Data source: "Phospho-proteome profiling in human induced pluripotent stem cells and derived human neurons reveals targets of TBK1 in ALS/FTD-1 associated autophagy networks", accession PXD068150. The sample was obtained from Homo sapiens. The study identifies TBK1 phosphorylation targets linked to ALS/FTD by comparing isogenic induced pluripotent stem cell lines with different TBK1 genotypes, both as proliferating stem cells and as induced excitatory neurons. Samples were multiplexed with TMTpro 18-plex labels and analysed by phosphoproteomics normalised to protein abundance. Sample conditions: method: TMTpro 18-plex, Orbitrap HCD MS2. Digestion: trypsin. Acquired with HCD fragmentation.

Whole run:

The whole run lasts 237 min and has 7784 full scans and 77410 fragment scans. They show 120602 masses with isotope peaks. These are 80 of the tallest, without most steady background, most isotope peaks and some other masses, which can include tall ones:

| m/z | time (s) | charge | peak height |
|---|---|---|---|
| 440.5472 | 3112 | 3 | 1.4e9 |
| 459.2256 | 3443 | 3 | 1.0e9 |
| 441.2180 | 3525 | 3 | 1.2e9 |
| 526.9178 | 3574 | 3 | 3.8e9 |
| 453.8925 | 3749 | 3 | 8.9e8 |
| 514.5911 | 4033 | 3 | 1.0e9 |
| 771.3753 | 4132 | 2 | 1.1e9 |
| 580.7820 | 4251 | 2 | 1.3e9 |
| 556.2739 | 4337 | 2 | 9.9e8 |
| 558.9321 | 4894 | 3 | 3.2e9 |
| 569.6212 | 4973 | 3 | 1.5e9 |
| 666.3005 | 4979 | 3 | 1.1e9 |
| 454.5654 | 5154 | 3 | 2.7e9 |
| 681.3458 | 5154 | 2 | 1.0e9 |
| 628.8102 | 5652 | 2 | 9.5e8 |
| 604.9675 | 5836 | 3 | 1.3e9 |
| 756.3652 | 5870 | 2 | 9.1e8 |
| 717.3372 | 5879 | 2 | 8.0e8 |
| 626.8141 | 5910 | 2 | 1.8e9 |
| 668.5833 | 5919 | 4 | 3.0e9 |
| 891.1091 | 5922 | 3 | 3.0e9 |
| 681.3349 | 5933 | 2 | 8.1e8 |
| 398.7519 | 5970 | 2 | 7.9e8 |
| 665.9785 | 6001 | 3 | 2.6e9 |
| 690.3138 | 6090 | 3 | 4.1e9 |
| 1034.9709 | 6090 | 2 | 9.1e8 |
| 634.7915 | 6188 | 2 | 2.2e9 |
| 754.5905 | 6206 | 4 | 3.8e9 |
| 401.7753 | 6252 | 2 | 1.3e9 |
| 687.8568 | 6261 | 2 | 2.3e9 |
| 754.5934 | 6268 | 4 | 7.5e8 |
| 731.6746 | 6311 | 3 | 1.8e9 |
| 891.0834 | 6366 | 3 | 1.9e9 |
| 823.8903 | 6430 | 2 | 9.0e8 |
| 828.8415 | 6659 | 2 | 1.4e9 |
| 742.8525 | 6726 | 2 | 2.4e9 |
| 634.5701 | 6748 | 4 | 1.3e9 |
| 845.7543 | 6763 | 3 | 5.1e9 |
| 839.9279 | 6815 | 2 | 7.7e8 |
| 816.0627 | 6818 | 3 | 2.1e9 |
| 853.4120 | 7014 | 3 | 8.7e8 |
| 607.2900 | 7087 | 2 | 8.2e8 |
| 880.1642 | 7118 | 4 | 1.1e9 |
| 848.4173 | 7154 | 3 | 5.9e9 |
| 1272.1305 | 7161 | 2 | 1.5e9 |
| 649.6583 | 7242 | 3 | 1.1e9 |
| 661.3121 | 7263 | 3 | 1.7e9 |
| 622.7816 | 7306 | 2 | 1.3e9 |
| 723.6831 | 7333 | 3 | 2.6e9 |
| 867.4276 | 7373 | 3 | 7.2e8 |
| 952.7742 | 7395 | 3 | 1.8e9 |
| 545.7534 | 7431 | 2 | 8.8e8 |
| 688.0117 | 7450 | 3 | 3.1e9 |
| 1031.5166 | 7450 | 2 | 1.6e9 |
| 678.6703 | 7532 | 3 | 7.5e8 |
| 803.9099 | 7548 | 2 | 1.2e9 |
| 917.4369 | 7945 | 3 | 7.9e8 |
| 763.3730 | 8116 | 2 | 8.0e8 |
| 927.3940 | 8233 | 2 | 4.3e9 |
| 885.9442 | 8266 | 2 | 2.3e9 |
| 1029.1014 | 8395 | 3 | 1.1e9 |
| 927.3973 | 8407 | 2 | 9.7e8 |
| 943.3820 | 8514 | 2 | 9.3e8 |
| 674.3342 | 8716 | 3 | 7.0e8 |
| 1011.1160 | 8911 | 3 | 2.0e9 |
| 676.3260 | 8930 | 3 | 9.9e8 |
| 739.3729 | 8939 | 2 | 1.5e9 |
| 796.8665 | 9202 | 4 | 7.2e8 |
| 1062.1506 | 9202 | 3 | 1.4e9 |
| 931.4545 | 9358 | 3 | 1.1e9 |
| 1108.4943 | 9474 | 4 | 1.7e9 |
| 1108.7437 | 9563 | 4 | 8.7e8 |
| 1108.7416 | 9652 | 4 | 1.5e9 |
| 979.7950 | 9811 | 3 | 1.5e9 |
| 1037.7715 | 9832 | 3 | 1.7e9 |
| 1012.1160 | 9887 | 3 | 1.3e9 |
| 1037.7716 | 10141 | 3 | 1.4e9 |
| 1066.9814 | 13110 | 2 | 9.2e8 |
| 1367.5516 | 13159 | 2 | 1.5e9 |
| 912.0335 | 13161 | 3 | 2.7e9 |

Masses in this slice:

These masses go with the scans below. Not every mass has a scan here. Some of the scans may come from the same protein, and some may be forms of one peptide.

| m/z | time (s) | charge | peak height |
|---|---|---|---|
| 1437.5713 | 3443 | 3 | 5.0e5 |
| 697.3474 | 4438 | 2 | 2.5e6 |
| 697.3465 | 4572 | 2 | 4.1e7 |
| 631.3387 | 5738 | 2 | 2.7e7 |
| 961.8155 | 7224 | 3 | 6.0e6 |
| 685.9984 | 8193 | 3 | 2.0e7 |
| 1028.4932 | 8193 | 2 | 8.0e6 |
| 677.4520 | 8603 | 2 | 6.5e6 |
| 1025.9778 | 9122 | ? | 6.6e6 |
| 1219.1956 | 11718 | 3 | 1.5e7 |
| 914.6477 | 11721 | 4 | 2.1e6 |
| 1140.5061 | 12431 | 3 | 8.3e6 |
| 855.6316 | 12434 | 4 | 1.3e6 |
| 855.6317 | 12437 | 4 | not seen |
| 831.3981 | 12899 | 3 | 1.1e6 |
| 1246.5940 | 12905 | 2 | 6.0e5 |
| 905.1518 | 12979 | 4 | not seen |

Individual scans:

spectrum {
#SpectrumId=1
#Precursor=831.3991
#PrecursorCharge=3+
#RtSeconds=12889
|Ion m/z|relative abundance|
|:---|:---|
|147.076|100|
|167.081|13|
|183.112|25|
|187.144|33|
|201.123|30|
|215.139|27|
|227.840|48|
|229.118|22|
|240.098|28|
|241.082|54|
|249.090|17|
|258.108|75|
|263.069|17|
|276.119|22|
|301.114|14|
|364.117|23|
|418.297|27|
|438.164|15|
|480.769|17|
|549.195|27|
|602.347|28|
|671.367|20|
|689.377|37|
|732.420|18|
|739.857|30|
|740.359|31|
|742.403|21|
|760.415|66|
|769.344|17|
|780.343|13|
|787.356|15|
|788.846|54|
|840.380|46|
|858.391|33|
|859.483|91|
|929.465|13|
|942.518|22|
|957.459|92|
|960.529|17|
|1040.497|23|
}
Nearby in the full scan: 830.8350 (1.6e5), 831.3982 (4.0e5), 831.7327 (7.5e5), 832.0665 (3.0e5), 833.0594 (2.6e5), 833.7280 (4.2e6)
Annotated peaks: y1 (147.08) | int(VT-H2O) (183.11) | int(TL-CO) (187.14) | int(VT) (201.12) | int(TL) (215.14) | int(VE) (229.12) | int(TM(ox)) (249.09) | y2-H2O (258.11) | int(M(ox)D) (263.07) | y2 (276.12) | int(DGQ) (301.11) | int(TM(ox)D) (364.12) | b1 (418.30) | b3-H3PO4 (602.35) | y6-NH3 (671.37) | b4-H3PO4 (689.38) | b5-H3PO4 (760.42) | b4-H2O (769.34) | b4 (787.36) | b5-H2O (840.38) | b5 (858.39) | b6-H3PO4 (859.48) | a6 (929.47) | b6 (957.46) | b7-H3PO4 (960.53) | b7-H2O (1040.50)
Candidates, best first: {"(tmtpro)-IS(ph)DSAVTM(ox)DGQAVEVVTLEQ": 0.90}
Source protein: Nuclear respiratory factor 1 (NRF1, Q16656)

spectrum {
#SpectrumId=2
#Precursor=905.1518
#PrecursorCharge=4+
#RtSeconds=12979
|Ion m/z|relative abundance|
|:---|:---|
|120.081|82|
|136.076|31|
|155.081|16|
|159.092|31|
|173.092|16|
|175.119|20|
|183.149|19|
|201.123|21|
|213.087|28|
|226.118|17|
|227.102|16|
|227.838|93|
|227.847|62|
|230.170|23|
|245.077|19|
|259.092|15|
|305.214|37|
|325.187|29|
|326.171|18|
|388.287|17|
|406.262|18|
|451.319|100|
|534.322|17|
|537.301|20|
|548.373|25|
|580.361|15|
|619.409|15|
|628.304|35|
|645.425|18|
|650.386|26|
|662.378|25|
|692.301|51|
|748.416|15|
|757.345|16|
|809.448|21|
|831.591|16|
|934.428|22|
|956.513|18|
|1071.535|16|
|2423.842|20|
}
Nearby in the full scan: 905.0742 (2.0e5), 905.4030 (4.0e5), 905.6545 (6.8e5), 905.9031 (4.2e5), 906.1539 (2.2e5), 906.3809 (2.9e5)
Annotated peaks: imm(F) (120.08) | y1 (175.12) | tag ion (305.21) | int(PDL) (326.17) | b1 (406.26) | b2 (534.32) | y6-CH4SO (628.30) | b3 (662.38) | y6 (692.30) | y7-CH4SO (757.35) | b4 (809.45) | y8 (934.43) | b5 (956.51) | b6 (1071.54)
Candidates, best first: {"(tmtpro)-TQQFFDEM(ox)ADPDLLEES(ph)SSLLEPSEM(ox)GR": 0.35, "(tmtpro)-TQQFFDEM(ox)ADPDLLEESS(ph)SLLEPSEM(ox)GR": 0.30, "(tmtpro)-TQQFFDEM(ox)ADPDLLEESSS(ph)LLEPSEM(ox)GR": 0.30}
The doubt is over which residue is modified.
Source protein: V-type proton ATPase 116 kDa subunit a 1 (ATP6V0A1, Q93050)

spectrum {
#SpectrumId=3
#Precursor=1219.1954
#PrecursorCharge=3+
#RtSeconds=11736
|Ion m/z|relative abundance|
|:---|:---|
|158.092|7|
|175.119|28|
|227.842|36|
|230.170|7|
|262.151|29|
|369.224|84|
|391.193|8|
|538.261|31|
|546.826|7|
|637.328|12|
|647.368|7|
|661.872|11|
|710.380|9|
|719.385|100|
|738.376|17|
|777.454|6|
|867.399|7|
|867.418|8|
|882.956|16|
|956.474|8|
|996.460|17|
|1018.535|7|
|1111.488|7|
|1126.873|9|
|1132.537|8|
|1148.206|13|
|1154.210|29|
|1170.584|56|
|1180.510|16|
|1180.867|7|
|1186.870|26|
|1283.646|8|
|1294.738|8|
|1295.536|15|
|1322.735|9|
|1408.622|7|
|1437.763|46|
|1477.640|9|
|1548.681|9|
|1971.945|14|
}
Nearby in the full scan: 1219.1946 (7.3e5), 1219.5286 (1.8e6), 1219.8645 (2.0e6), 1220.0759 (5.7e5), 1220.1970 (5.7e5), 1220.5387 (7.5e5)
Annotated peaks: y1-NH3 (158.09) | y1 (175.12) | y2 (262.15) | y3 (391.19) | y4 (538.26) | b7^2 (546.83) | y5 (637.33) | b9^2 (661.87) | b10-H2O^2 (710.38) | b10^2 (719.39) | y6 (738.38) | b4-NH3 (777.45) | y7 (867.42) | b13^2 (882.96) | b14^2 (956.47) | y8 (996.46) | y9 (1111.49) | y10-H3PO4 (1180.51) | a9 (1294.74) | y11-H3PO4 (1295.54) | b9 (1322.74) | y12-H3PO4 (1408.62) | b10 (1437.76)
Candidates, best first: {"(tmtpro)-RYGLLANTEDPTEM(ox)AS(ph)LDS(ph)DEETVFESR": 0.99}
Source protein: Protein FAM174C (FAM174C, Q9BVV8)

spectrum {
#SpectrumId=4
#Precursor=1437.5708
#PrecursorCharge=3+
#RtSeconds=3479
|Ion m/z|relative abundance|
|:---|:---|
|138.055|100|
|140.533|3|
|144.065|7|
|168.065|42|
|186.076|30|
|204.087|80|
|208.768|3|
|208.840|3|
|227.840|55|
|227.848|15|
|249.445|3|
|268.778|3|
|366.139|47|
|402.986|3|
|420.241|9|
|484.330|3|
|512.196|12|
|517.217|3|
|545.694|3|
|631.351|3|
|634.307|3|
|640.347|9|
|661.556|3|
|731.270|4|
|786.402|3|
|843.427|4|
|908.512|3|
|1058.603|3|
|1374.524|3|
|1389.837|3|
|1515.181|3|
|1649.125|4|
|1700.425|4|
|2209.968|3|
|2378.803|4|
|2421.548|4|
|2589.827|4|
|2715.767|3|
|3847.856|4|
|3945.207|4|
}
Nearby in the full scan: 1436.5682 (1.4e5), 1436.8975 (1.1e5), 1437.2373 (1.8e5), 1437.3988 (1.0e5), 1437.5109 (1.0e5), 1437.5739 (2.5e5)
Annotated peaks: nothing assigned
Candidates, best first: none found

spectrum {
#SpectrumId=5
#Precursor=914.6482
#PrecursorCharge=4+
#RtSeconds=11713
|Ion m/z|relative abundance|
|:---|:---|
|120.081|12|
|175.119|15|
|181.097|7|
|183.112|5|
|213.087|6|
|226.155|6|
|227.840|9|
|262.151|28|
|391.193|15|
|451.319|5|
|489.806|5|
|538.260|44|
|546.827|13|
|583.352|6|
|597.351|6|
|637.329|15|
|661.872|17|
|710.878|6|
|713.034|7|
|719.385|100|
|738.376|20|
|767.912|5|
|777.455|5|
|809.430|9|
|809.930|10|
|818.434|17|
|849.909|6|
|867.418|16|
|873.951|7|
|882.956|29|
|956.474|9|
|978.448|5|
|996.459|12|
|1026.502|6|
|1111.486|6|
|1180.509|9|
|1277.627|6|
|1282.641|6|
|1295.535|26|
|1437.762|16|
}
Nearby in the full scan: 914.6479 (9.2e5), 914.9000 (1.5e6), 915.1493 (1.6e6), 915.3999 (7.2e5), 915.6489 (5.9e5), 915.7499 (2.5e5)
The same neutral mass as scan 3, at another charge and at about the same time. Recurring here: scan 3's y2, y3, y4, y5, y6, y7, y8 and y9.
Annotated peaks: imm(F) (120.08) | y1 (175.12) | int(DP) (213.09) | y2 (262.15) | y3 (391.19) | b6^2 (489.81) | y4 (538.26) | b7^2 (546.83) | b8^2 (597.35) | y5 (637.33) | b9^2 (661.87) | b10-NH3^2 (710.88) | b10^2 (719.39) | y6 (738.38) | b11^2 (767.91) | b4-NH3 (777.46) | b12-H2O^2 (809.43) | b12-H2O^2+i (809.93) | b12^2 (818.43) | y7 (867.42) | b13-H2O^2 (873.95) | b13^2 (882.96) | b14^2 (956.47) | y8-H2O (978.45) | y8 (996.46) | b16-H3PO4^2 (1026.50) | y9 (1111.49) | y10-H3PO4 (1180.51) | y11-H3PO4 (1295.54) | b10 (1437.76)
Candidates, best first: {"(tmtpro)-RYGLLANTEDPTEM(ox)AS(ph)LDS(ph)DEETVFESR": 0.95}
Source protein: Protein FAM174C (FAM174C, Q9BVV8)

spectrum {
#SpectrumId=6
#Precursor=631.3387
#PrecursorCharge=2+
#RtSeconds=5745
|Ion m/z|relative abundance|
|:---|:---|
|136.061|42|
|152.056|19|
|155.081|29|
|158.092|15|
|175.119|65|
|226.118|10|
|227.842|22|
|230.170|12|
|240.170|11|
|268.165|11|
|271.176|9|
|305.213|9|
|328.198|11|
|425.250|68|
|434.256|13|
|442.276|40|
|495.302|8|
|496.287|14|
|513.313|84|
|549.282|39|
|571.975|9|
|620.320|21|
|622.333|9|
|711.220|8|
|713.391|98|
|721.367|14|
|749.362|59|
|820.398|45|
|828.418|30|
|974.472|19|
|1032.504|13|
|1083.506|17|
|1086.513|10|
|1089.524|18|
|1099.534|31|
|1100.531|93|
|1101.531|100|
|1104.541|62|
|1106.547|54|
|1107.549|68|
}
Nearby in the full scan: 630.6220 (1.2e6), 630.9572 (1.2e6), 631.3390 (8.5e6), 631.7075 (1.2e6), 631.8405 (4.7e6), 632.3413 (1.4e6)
Annotated peaks: int(PG) (155.08) | y1-NH3 (158.09) | y1 (175.12) | int(APG) (226.12) | int(PGI) (268.17) | y2-NH3 (271.18) | tag ion (305.21) | y3-NH3 (328.20) | y4-NH3 (425.25) | b1 (434.26) | y4 (442.28) | y5-NH3 (496.29) | y5 (513.31) | b2 (549.28) | b3 (620.32) | p-H2O^2 (622.33) | y7 (713.39) | a4 (721.37) | b4 (749.36) | b5 (820.40) | y8 (828.42) | b7 (974.47)
Candidates, best first: {"(tmtpro)-EDAEAPGIR": 0.99}
Source protein: Hepatoma-derived growth factor (HDGF, P51858)

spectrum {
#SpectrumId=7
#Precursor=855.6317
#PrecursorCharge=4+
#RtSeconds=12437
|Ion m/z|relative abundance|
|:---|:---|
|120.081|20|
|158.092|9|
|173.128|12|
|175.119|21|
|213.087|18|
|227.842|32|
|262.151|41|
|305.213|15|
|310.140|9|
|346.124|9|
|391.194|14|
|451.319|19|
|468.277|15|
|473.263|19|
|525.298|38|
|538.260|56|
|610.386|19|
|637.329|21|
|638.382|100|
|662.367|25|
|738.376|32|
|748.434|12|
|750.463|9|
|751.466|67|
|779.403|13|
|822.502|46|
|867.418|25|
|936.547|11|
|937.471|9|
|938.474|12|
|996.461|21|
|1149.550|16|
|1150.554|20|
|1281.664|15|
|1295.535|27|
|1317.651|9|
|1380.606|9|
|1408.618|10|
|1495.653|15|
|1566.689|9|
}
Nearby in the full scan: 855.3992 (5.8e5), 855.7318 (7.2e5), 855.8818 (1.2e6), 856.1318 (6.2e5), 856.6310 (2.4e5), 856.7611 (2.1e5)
Against scan 5, this peptide measures about 236.07 Da lighter. Shared peaks include that scan's y1, y2, y3, y4, y5, y6, y7 and y8.
Annotated peaks: imm(F) (120.08) | y1-NH3 (158.09) | y1 (175.12) | int(DP) (213.09) | y2 (262.15) | tag ion (305.21) | int(TED) (346.12) | y3 (391.19) | b1 (468.28) | b2 (525.30) | y4 (538.26) | a3 (610.39) | y5 (637.33) | b3 (638.38) | y6 (738.38) | b4 (751.47) | b5 (822.50) | y7 (867.42) | b6 (936.55) | y8 (996.46) | b9 (1281.66) | y11-H3PO4 (1295.54) | y12-H3PO4 (1408.62) | y13-H3PO4 (1495.65) | y14-H3PO4 (1566.69)
Candidates, best first: {"(tmtpro)-YGLLANTEDPTEM(ox)ASLDS(ph)DEETVFESR": 0.98}
Source protein: Protein FAM174C (FAM174C, Q9BVV8)

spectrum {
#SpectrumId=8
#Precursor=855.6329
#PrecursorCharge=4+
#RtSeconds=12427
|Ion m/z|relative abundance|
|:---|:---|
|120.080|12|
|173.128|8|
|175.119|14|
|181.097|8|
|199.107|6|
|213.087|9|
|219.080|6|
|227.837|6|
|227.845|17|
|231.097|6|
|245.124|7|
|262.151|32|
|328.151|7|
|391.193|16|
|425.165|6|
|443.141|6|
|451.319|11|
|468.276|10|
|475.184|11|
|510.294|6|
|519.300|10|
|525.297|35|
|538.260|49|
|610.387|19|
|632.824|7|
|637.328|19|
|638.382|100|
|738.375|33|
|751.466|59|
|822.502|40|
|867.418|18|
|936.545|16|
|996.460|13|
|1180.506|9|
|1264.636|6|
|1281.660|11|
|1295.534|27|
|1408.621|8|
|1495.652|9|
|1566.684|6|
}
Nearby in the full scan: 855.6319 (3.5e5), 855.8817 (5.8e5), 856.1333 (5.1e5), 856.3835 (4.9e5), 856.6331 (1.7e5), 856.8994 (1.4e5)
Same precursor as scan 7 and at about the same time. Shared peaks include scan 7's y1, y2, y3, y4, y5, y6, y7 and y8.
Annotated peaks: imm(F) (120.08) | y1 (175.12) | int(PT-H2O) (181.10) | int(PT) (199.11) | int(DP) (213.09) | int(M(ox)A) (219.08) | int(TE) (231.10) | y2-NH3 (245.12) | y2 (262.15) | int(PTE) (328.15) | y3 (391.19) | b1 (468.28) | int(PTEM(ox)) (475.18) | b2 (525.30) | y4 (538.26) | a3 (610.39) | y5 (637.33) | b3 (638.38) | y6 (738.38) | b4 (751.47) | b5 (822.50) | y7 (867.42) | b6 (936.55) | y8 (996.46) | y10-H3PO4 (1180.51) | b9-NH3 (1264.64) | b9 (1281.66) | y11-H3PO4 (1295.53) | y12-H3PO4 (1408.62) | y13-H3PO4 (1495.65) | y14-H3PO4 (1566.68)
Candidates, best first: {"(tmtpro)-YGLLANTEDPTEM(ox)ASLDS(ph)DEETVFESR": 0.99}
Source protein: Protein FAM174C (FAM174C, Q9BVV8)

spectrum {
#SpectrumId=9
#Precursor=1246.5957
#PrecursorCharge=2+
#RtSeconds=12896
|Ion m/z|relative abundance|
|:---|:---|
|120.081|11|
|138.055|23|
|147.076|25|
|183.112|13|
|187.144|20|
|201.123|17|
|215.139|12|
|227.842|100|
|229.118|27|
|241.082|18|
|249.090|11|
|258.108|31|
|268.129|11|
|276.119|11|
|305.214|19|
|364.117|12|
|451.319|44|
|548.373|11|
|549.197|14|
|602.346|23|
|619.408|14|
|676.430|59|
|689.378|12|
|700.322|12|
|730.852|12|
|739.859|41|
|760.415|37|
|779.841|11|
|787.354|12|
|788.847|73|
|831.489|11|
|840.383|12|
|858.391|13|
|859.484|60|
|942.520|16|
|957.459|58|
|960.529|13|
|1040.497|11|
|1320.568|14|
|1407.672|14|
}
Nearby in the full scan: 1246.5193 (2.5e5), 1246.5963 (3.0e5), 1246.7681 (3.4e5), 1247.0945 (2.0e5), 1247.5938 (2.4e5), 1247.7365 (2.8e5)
The same neutral mass as scan 1, in a different charge state and at about the same time. Recurring here: scan 1's b4, b5, b6, y1 and y2.
Annotated peaks: y1 (147.08) | y2-H2O (258.11) | y2 (276.12) | tag ion (305.21) | int(TM(ox)D) (364.12) | b3-H3PO4 (602.35) | b4-H3PO4 (689.38) | b3 (700.32) | b5-H3PO4 (760.42) | b4 (787.35) | b5-H2O (840.38) | b5 (858.39) | b6-H3PO4 (859.48) | b6 (957.46) | b7-H3PO4 (960.53) | b7-H2O (1040.50) | b9 (1320.57) | b11-H3PO4 (1407.67)
Candidates, best first: {"(tmtpro)-IS(ph)DSAVTM(ox)DGQAVEVVTLEQ": 0.90}
Source protein: Nuclear respiratory factor 1 (NRF1, Q16656)

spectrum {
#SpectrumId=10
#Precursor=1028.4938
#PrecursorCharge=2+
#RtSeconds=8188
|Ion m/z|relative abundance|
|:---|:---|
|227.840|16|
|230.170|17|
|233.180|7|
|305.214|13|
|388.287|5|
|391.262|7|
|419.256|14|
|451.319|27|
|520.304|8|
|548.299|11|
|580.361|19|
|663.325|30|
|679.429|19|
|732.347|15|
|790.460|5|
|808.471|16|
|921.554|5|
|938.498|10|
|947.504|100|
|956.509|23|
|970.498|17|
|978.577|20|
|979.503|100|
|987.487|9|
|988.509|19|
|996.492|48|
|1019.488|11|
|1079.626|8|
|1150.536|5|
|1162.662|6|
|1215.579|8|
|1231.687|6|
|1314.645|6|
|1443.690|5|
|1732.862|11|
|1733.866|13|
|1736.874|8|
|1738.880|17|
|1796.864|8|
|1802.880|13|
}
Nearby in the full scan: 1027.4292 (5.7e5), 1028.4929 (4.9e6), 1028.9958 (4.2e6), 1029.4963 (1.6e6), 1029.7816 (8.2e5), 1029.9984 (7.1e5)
Annotated peaks: tag ion (305.21) | a1 (391.26) | b1 (419.26) | y1 (451.32) | a2 (520.30) | b2 (548.30) | y2 (580.36) | b3 (663.33) | y3 (679.43) | b4-H3PO4 (732.35) | y4-H2O (790.46) | y4 (808.47) | y5 (921.55) | y6 (978.58) | p-H3PO4^2 (979.50) | p-CH4SO^2 (996.49) | p-H2O^2 (1019.49) | y7 (1079.63) | b8-H3PO4 (1150.54) | y8-CH4SO (1162.66)
Candidates, best first: {"(tmtpro)-NEDS(ph)M(ox)TGIEVEK(tmtpro)": 0.99}
Source protein: Methylcytosine dioxygenase TET1 (TET1, Q8NFU7)

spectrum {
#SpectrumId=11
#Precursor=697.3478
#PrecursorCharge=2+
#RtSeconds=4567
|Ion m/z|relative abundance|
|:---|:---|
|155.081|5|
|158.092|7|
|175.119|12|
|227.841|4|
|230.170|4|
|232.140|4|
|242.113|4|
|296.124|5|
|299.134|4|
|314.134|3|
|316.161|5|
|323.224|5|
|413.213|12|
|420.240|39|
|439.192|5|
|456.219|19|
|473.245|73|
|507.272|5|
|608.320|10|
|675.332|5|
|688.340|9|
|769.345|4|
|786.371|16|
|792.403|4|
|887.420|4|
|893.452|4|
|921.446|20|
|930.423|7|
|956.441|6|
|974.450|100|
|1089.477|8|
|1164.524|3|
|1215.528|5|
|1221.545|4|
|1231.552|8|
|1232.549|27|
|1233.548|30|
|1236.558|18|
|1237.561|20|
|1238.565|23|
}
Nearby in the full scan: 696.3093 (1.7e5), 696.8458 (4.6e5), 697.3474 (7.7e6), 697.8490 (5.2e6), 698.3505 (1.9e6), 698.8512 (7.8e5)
Annotated peaks: int(PG) (155.08) | y1-NH3 (158.09) | y1 (175.12) | y2 (232.14) | int(PGS) (242.11) | int(PSE-H2O) (296.12) | int(PGSG) (299.13) | int(PSE) (314.13) | b1 (420.24) | y5-NH3 (456.22) | y5 (473.25) | b2 (507.27) | b3 (608.32) | p-H2O^2 (688.34) | y8-NH3 (769.35) | y8 (786.37) | b5 (792.40) | y9 (887.42) | a6 (893.45) | b6 (921.45) | y10-H2O (956.44) | y10 (974.45)
Candidates, best first: {"(tmtpro)-N(deam)STPSEPGSGR": 0.99}
Source protein: Hepatoma-derived growth factor (HDGF, P51858)

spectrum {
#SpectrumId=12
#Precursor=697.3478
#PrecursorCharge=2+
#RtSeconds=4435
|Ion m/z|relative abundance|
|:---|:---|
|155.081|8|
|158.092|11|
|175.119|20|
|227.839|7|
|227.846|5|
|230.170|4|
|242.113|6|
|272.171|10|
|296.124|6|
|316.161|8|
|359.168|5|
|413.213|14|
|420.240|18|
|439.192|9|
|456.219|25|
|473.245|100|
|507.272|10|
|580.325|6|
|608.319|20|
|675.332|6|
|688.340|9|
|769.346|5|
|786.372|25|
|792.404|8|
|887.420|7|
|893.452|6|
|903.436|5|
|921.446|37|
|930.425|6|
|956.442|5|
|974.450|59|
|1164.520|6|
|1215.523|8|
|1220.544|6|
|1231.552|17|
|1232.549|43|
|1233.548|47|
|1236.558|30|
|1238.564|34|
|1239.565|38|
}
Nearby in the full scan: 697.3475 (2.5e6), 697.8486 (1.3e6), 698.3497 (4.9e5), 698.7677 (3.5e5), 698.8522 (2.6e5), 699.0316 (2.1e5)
The same precursor as scan 11, but 2 min earlier. Recurring here: that scan's b3, b5, b6, y1, y5, y8, y9 and y10.
Annotated peaks: int(PG) (155.08) | y1-NH3 (158.09) | y1 (175.12) | int(PGS) (242.11) | y4-NH3 (359.17) | b1 (420.24) | y5-NH3 (456.22) | y5 (473.25) | b2 (507.27) | a3 (580.33) | b3 (608.32) | p-H2O^2 (688.34) | y8-NH3 (769.35) | y8 (786.37) | b5 (792.40) | y9 (887.42) | a6 (893.45) | b6-H2O (903.44) | b6 (921.45) | y10-H2O (956.44) | y10 (974.45)
Candidates, best first: {"(tmtpro)-N(deam)STPSEPGSGR": 0.99}
Source protein: Hepatoma-derived growth factor (HDGF, P51858)

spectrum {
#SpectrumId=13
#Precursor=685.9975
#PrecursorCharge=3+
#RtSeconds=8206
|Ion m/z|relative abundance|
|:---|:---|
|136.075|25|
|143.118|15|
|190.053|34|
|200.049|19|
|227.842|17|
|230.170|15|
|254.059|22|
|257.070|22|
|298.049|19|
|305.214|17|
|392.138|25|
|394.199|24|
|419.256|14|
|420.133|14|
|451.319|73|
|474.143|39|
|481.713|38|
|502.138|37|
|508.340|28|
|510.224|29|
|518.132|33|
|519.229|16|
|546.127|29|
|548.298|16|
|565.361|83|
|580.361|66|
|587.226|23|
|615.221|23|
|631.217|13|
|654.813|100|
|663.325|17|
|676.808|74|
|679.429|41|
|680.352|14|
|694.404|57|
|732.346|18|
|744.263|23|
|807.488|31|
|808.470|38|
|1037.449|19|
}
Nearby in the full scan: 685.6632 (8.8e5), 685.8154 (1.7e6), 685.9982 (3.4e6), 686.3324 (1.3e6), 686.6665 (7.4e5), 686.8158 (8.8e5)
The same neutral mass as scan 10, in a different charge state and at about the same time. Recurring here: that scan's b1, b2, b3, y1, y2, y3 and y4.
Annotated peaks: tag ion (305.21) | b1 (419.26) | y1 (451.32) | b2 (548.30) | y2 (580.36) | b3 (663.33) | y3 (679.43) | b4-H3PO4 (732.35) | y4 (808.47) | b7-H3PO4 (1037.45)
Candidates, best first: {"(tmtpro)-NEDS(ph)M(ox)TGIEVEK(tmtpro)": 0.90, "(tmtpro)-NEDSM(ox)T(ph)GIEVEK(tmtpro)": 0.10}
The doubt is over which residue is modified.
Source protein: Methylcytosine dioxygenase TET1 (TET1, Q8NFU7)

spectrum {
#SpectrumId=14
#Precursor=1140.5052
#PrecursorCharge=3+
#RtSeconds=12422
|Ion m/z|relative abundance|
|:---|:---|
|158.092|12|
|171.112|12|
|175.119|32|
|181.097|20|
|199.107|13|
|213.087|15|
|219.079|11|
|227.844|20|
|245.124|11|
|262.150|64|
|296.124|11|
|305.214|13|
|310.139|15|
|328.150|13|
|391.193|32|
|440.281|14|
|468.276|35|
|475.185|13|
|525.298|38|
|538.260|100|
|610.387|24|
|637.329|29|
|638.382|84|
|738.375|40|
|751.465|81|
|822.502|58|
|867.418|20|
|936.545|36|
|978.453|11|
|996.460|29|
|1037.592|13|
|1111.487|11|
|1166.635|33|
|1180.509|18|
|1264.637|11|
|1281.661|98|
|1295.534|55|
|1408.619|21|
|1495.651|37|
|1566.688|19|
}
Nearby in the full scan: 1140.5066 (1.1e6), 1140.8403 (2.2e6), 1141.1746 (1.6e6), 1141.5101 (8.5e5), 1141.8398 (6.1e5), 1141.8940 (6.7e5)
Same neutral mass as scan 7, in a different charge state and at about the same time. The peaks in common include that scan's y1, y2, y3, y4, y5, y6, y7 and y8.
Annotated peaks: y1-NH3 (158.09) | int(GL) (171.11) | y1 (175.12) | int(PT-H2O) (181.10) | int(PT) (199.11) | int(DP) (213.09) | int(M(ox)A) (219.08) | y2-NH3 (245.12) | y2 (262.15) | tag ion (305.21) | int(PTE-H2O) (310.14) | int(PTE) (328.15) | y3 (391.19) | a1 (440.28) | b1 (468.28) | int(PTEM(ox)) (475.19) | b2 (525.30) | y4 (538.26) | a3 (610.39) | y5 (637.33) | b3 (638.38) | y6 (738.38) | b4 (751.47) | b5 (822.50) | y7 (867.42) | b6 (936.55) | y8-H2O (978.45) | y8 (996.46) | b7 (1037.59) | y9 (1111.49) | b8 (1166.64) | y10-H3PO4 (1180.51) | b9-NH3 (1264.64) | b9 (1281.66) | y11-H3PO4 (1295.53) | y12-H3PO4 (1408.62) | y13-H3PO4 (1495.65) | y14-H3PO4 (1566.69)
Candidates, best first: {"(tmtpro)-YGLLANTEDPTEM(ox)ASLDS(ph)DEETVFESR": 0.99}
Source protein: Protein FAM174C (FAM174C, Q9BVV8)

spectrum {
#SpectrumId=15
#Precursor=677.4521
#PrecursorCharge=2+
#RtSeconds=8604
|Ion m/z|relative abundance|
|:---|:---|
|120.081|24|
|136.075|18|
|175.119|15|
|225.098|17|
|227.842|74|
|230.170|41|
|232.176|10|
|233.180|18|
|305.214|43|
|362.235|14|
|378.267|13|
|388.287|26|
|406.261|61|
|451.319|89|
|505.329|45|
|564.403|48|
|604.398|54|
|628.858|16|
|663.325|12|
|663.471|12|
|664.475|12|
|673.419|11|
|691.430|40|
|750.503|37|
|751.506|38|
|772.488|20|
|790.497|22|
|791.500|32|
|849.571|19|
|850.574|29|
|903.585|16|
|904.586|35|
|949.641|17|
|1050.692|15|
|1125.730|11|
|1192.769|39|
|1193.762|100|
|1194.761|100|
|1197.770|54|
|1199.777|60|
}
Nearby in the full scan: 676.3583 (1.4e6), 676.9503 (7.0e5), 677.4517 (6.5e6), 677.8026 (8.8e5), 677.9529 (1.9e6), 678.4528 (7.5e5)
Annotated peaks: tag ion (305.21) | a1 (378.27) | b1 (406.26) | y1 (451.32) | b2 (505.33) | y2 (564.40) | b3 (604.40) | y3 (663.47) | b4-H2O (673.42) | b4 (691.43) | y4 (750.50) | b5-H2O (772.49) | b5 (790.50) | y5 (849.57) | b6 (903.59)
Candidates, best first: {"(tmtpro)-TVVSVLK(tmtpro)": 0.99}
Source protein: Polypeptide N-acetylgalactosaminyltransferase 2 (GALNT2, Q10471)

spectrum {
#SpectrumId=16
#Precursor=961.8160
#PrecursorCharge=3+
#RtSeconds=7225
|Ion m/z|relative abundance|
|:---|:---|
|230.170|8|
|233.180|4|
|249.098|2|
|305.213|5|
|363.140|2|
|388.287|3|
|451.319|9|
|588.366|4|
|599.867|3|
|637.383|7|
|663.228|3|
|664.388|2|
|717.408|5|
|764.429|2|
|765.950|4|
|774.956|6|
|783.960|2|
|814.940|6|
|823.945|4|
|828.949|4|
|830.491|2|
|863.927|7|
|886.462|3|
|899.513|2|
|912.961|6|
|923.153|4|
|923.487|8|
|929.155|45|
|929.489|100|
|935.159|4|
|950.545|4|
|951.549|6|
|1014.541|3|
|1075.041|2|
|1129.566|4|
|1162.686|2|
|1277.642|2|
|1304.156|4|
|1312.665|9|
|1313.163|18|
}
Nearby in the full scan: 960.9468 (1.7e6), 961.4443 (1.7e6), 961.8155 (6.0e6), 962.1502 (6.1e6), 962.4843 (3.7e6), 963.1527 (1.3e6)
Annotated peaks: nothing assigned
Candidates, best first: no confident match

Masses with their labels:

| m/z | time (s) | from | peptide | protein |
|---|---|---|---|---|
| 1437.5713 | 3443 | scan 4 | unassigned | - |
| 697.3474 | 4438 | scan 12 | (tmtpro)-N(deam)STPSEPGSGR | HDGF |
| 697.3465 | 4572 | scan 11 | (tmtpro)-N(deam)STPSEPGSGR | HDGF |
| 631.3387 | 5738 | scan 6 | (tmtpro)-EDAEAPGIR | HDGF |
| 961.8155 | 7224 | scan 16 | unassigned | - |
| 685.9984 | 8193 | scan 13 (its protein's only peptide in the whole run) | (tmtpro)-NEDS(ph)M(ox)TGIEVEK(tmtpro) (site uncertain) | TET1 (rests on one peptide) |
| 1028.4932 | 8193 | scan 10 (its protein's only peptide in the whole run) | (tmtpro)-NEDS(ph)M(ox)TGIEVEK(tmtpro) | TET1 (rests on one peptide) |
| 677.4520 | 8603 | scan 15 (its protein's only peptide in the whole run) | (tmtpro)-TVVSVLK(tmtpro) | GALNT2 (rests on one peptide) |
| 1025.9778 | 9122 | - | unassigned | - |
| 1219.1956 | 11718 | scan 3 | (tmtpro)-RYGLLANTEDPTEM(ox)AS(ph)LDS(ph)DEETVFESR | FAM174C |
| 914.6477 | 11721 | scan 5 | (tmtpro)-RYGLLANTEDPTEM(ox)AS(ph)LDS(ph)DEETVFESR | FAM174C |
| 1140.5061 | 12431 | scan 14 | (tmtpro)-YGLLANTEDPTEM(ox)ASLDS(ph)DEETVFESR | FAM174C |
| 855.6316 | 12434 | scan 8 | (tmtpro)-YGLLANTEDPTEM(ox)ASLDS(ph)DEETVFESR | FAM174C |
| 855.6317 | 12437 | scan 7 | (tmtpro)-YGLLANTEDPTEM(ox)ASLDS(ph)DEETVFESR | FAM174C |
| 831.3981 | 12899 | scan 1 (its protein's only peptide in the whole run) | (tmtpro)-IS(ph)DSAVTM(ox)DGQAVEVVTLEQ | NRF1 (rests on one peptide) |
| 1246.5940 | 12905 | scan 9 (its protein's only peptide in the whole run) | (tmtpro)-IS(ph)DSAVTM(ox)DGQAVEVVTLEQ | NRF1 (rests on one peptide) |
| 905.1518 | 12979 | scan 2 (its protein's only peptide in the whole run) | (tmtpro)-TQQFFDEM(ox)ADPDLLEES(ph)SSLLEPSEM(ox)GR (site uncertain) | ATP6V0A1 (rests on one peptide) |

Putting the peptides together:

- Scans 3, 5, 7, 8 and 14: 2 peptides of Protein FAM174C (FAM174C, Q9BVV8). These scans cover residues 102-129 of its 132 residues.
- Scans 6, 11 and 12: 2 peptides of Hepatoma-derived growth factor (HDGF, P51858). These scans cover residues 198-208 and 227-235 of its 240 residues.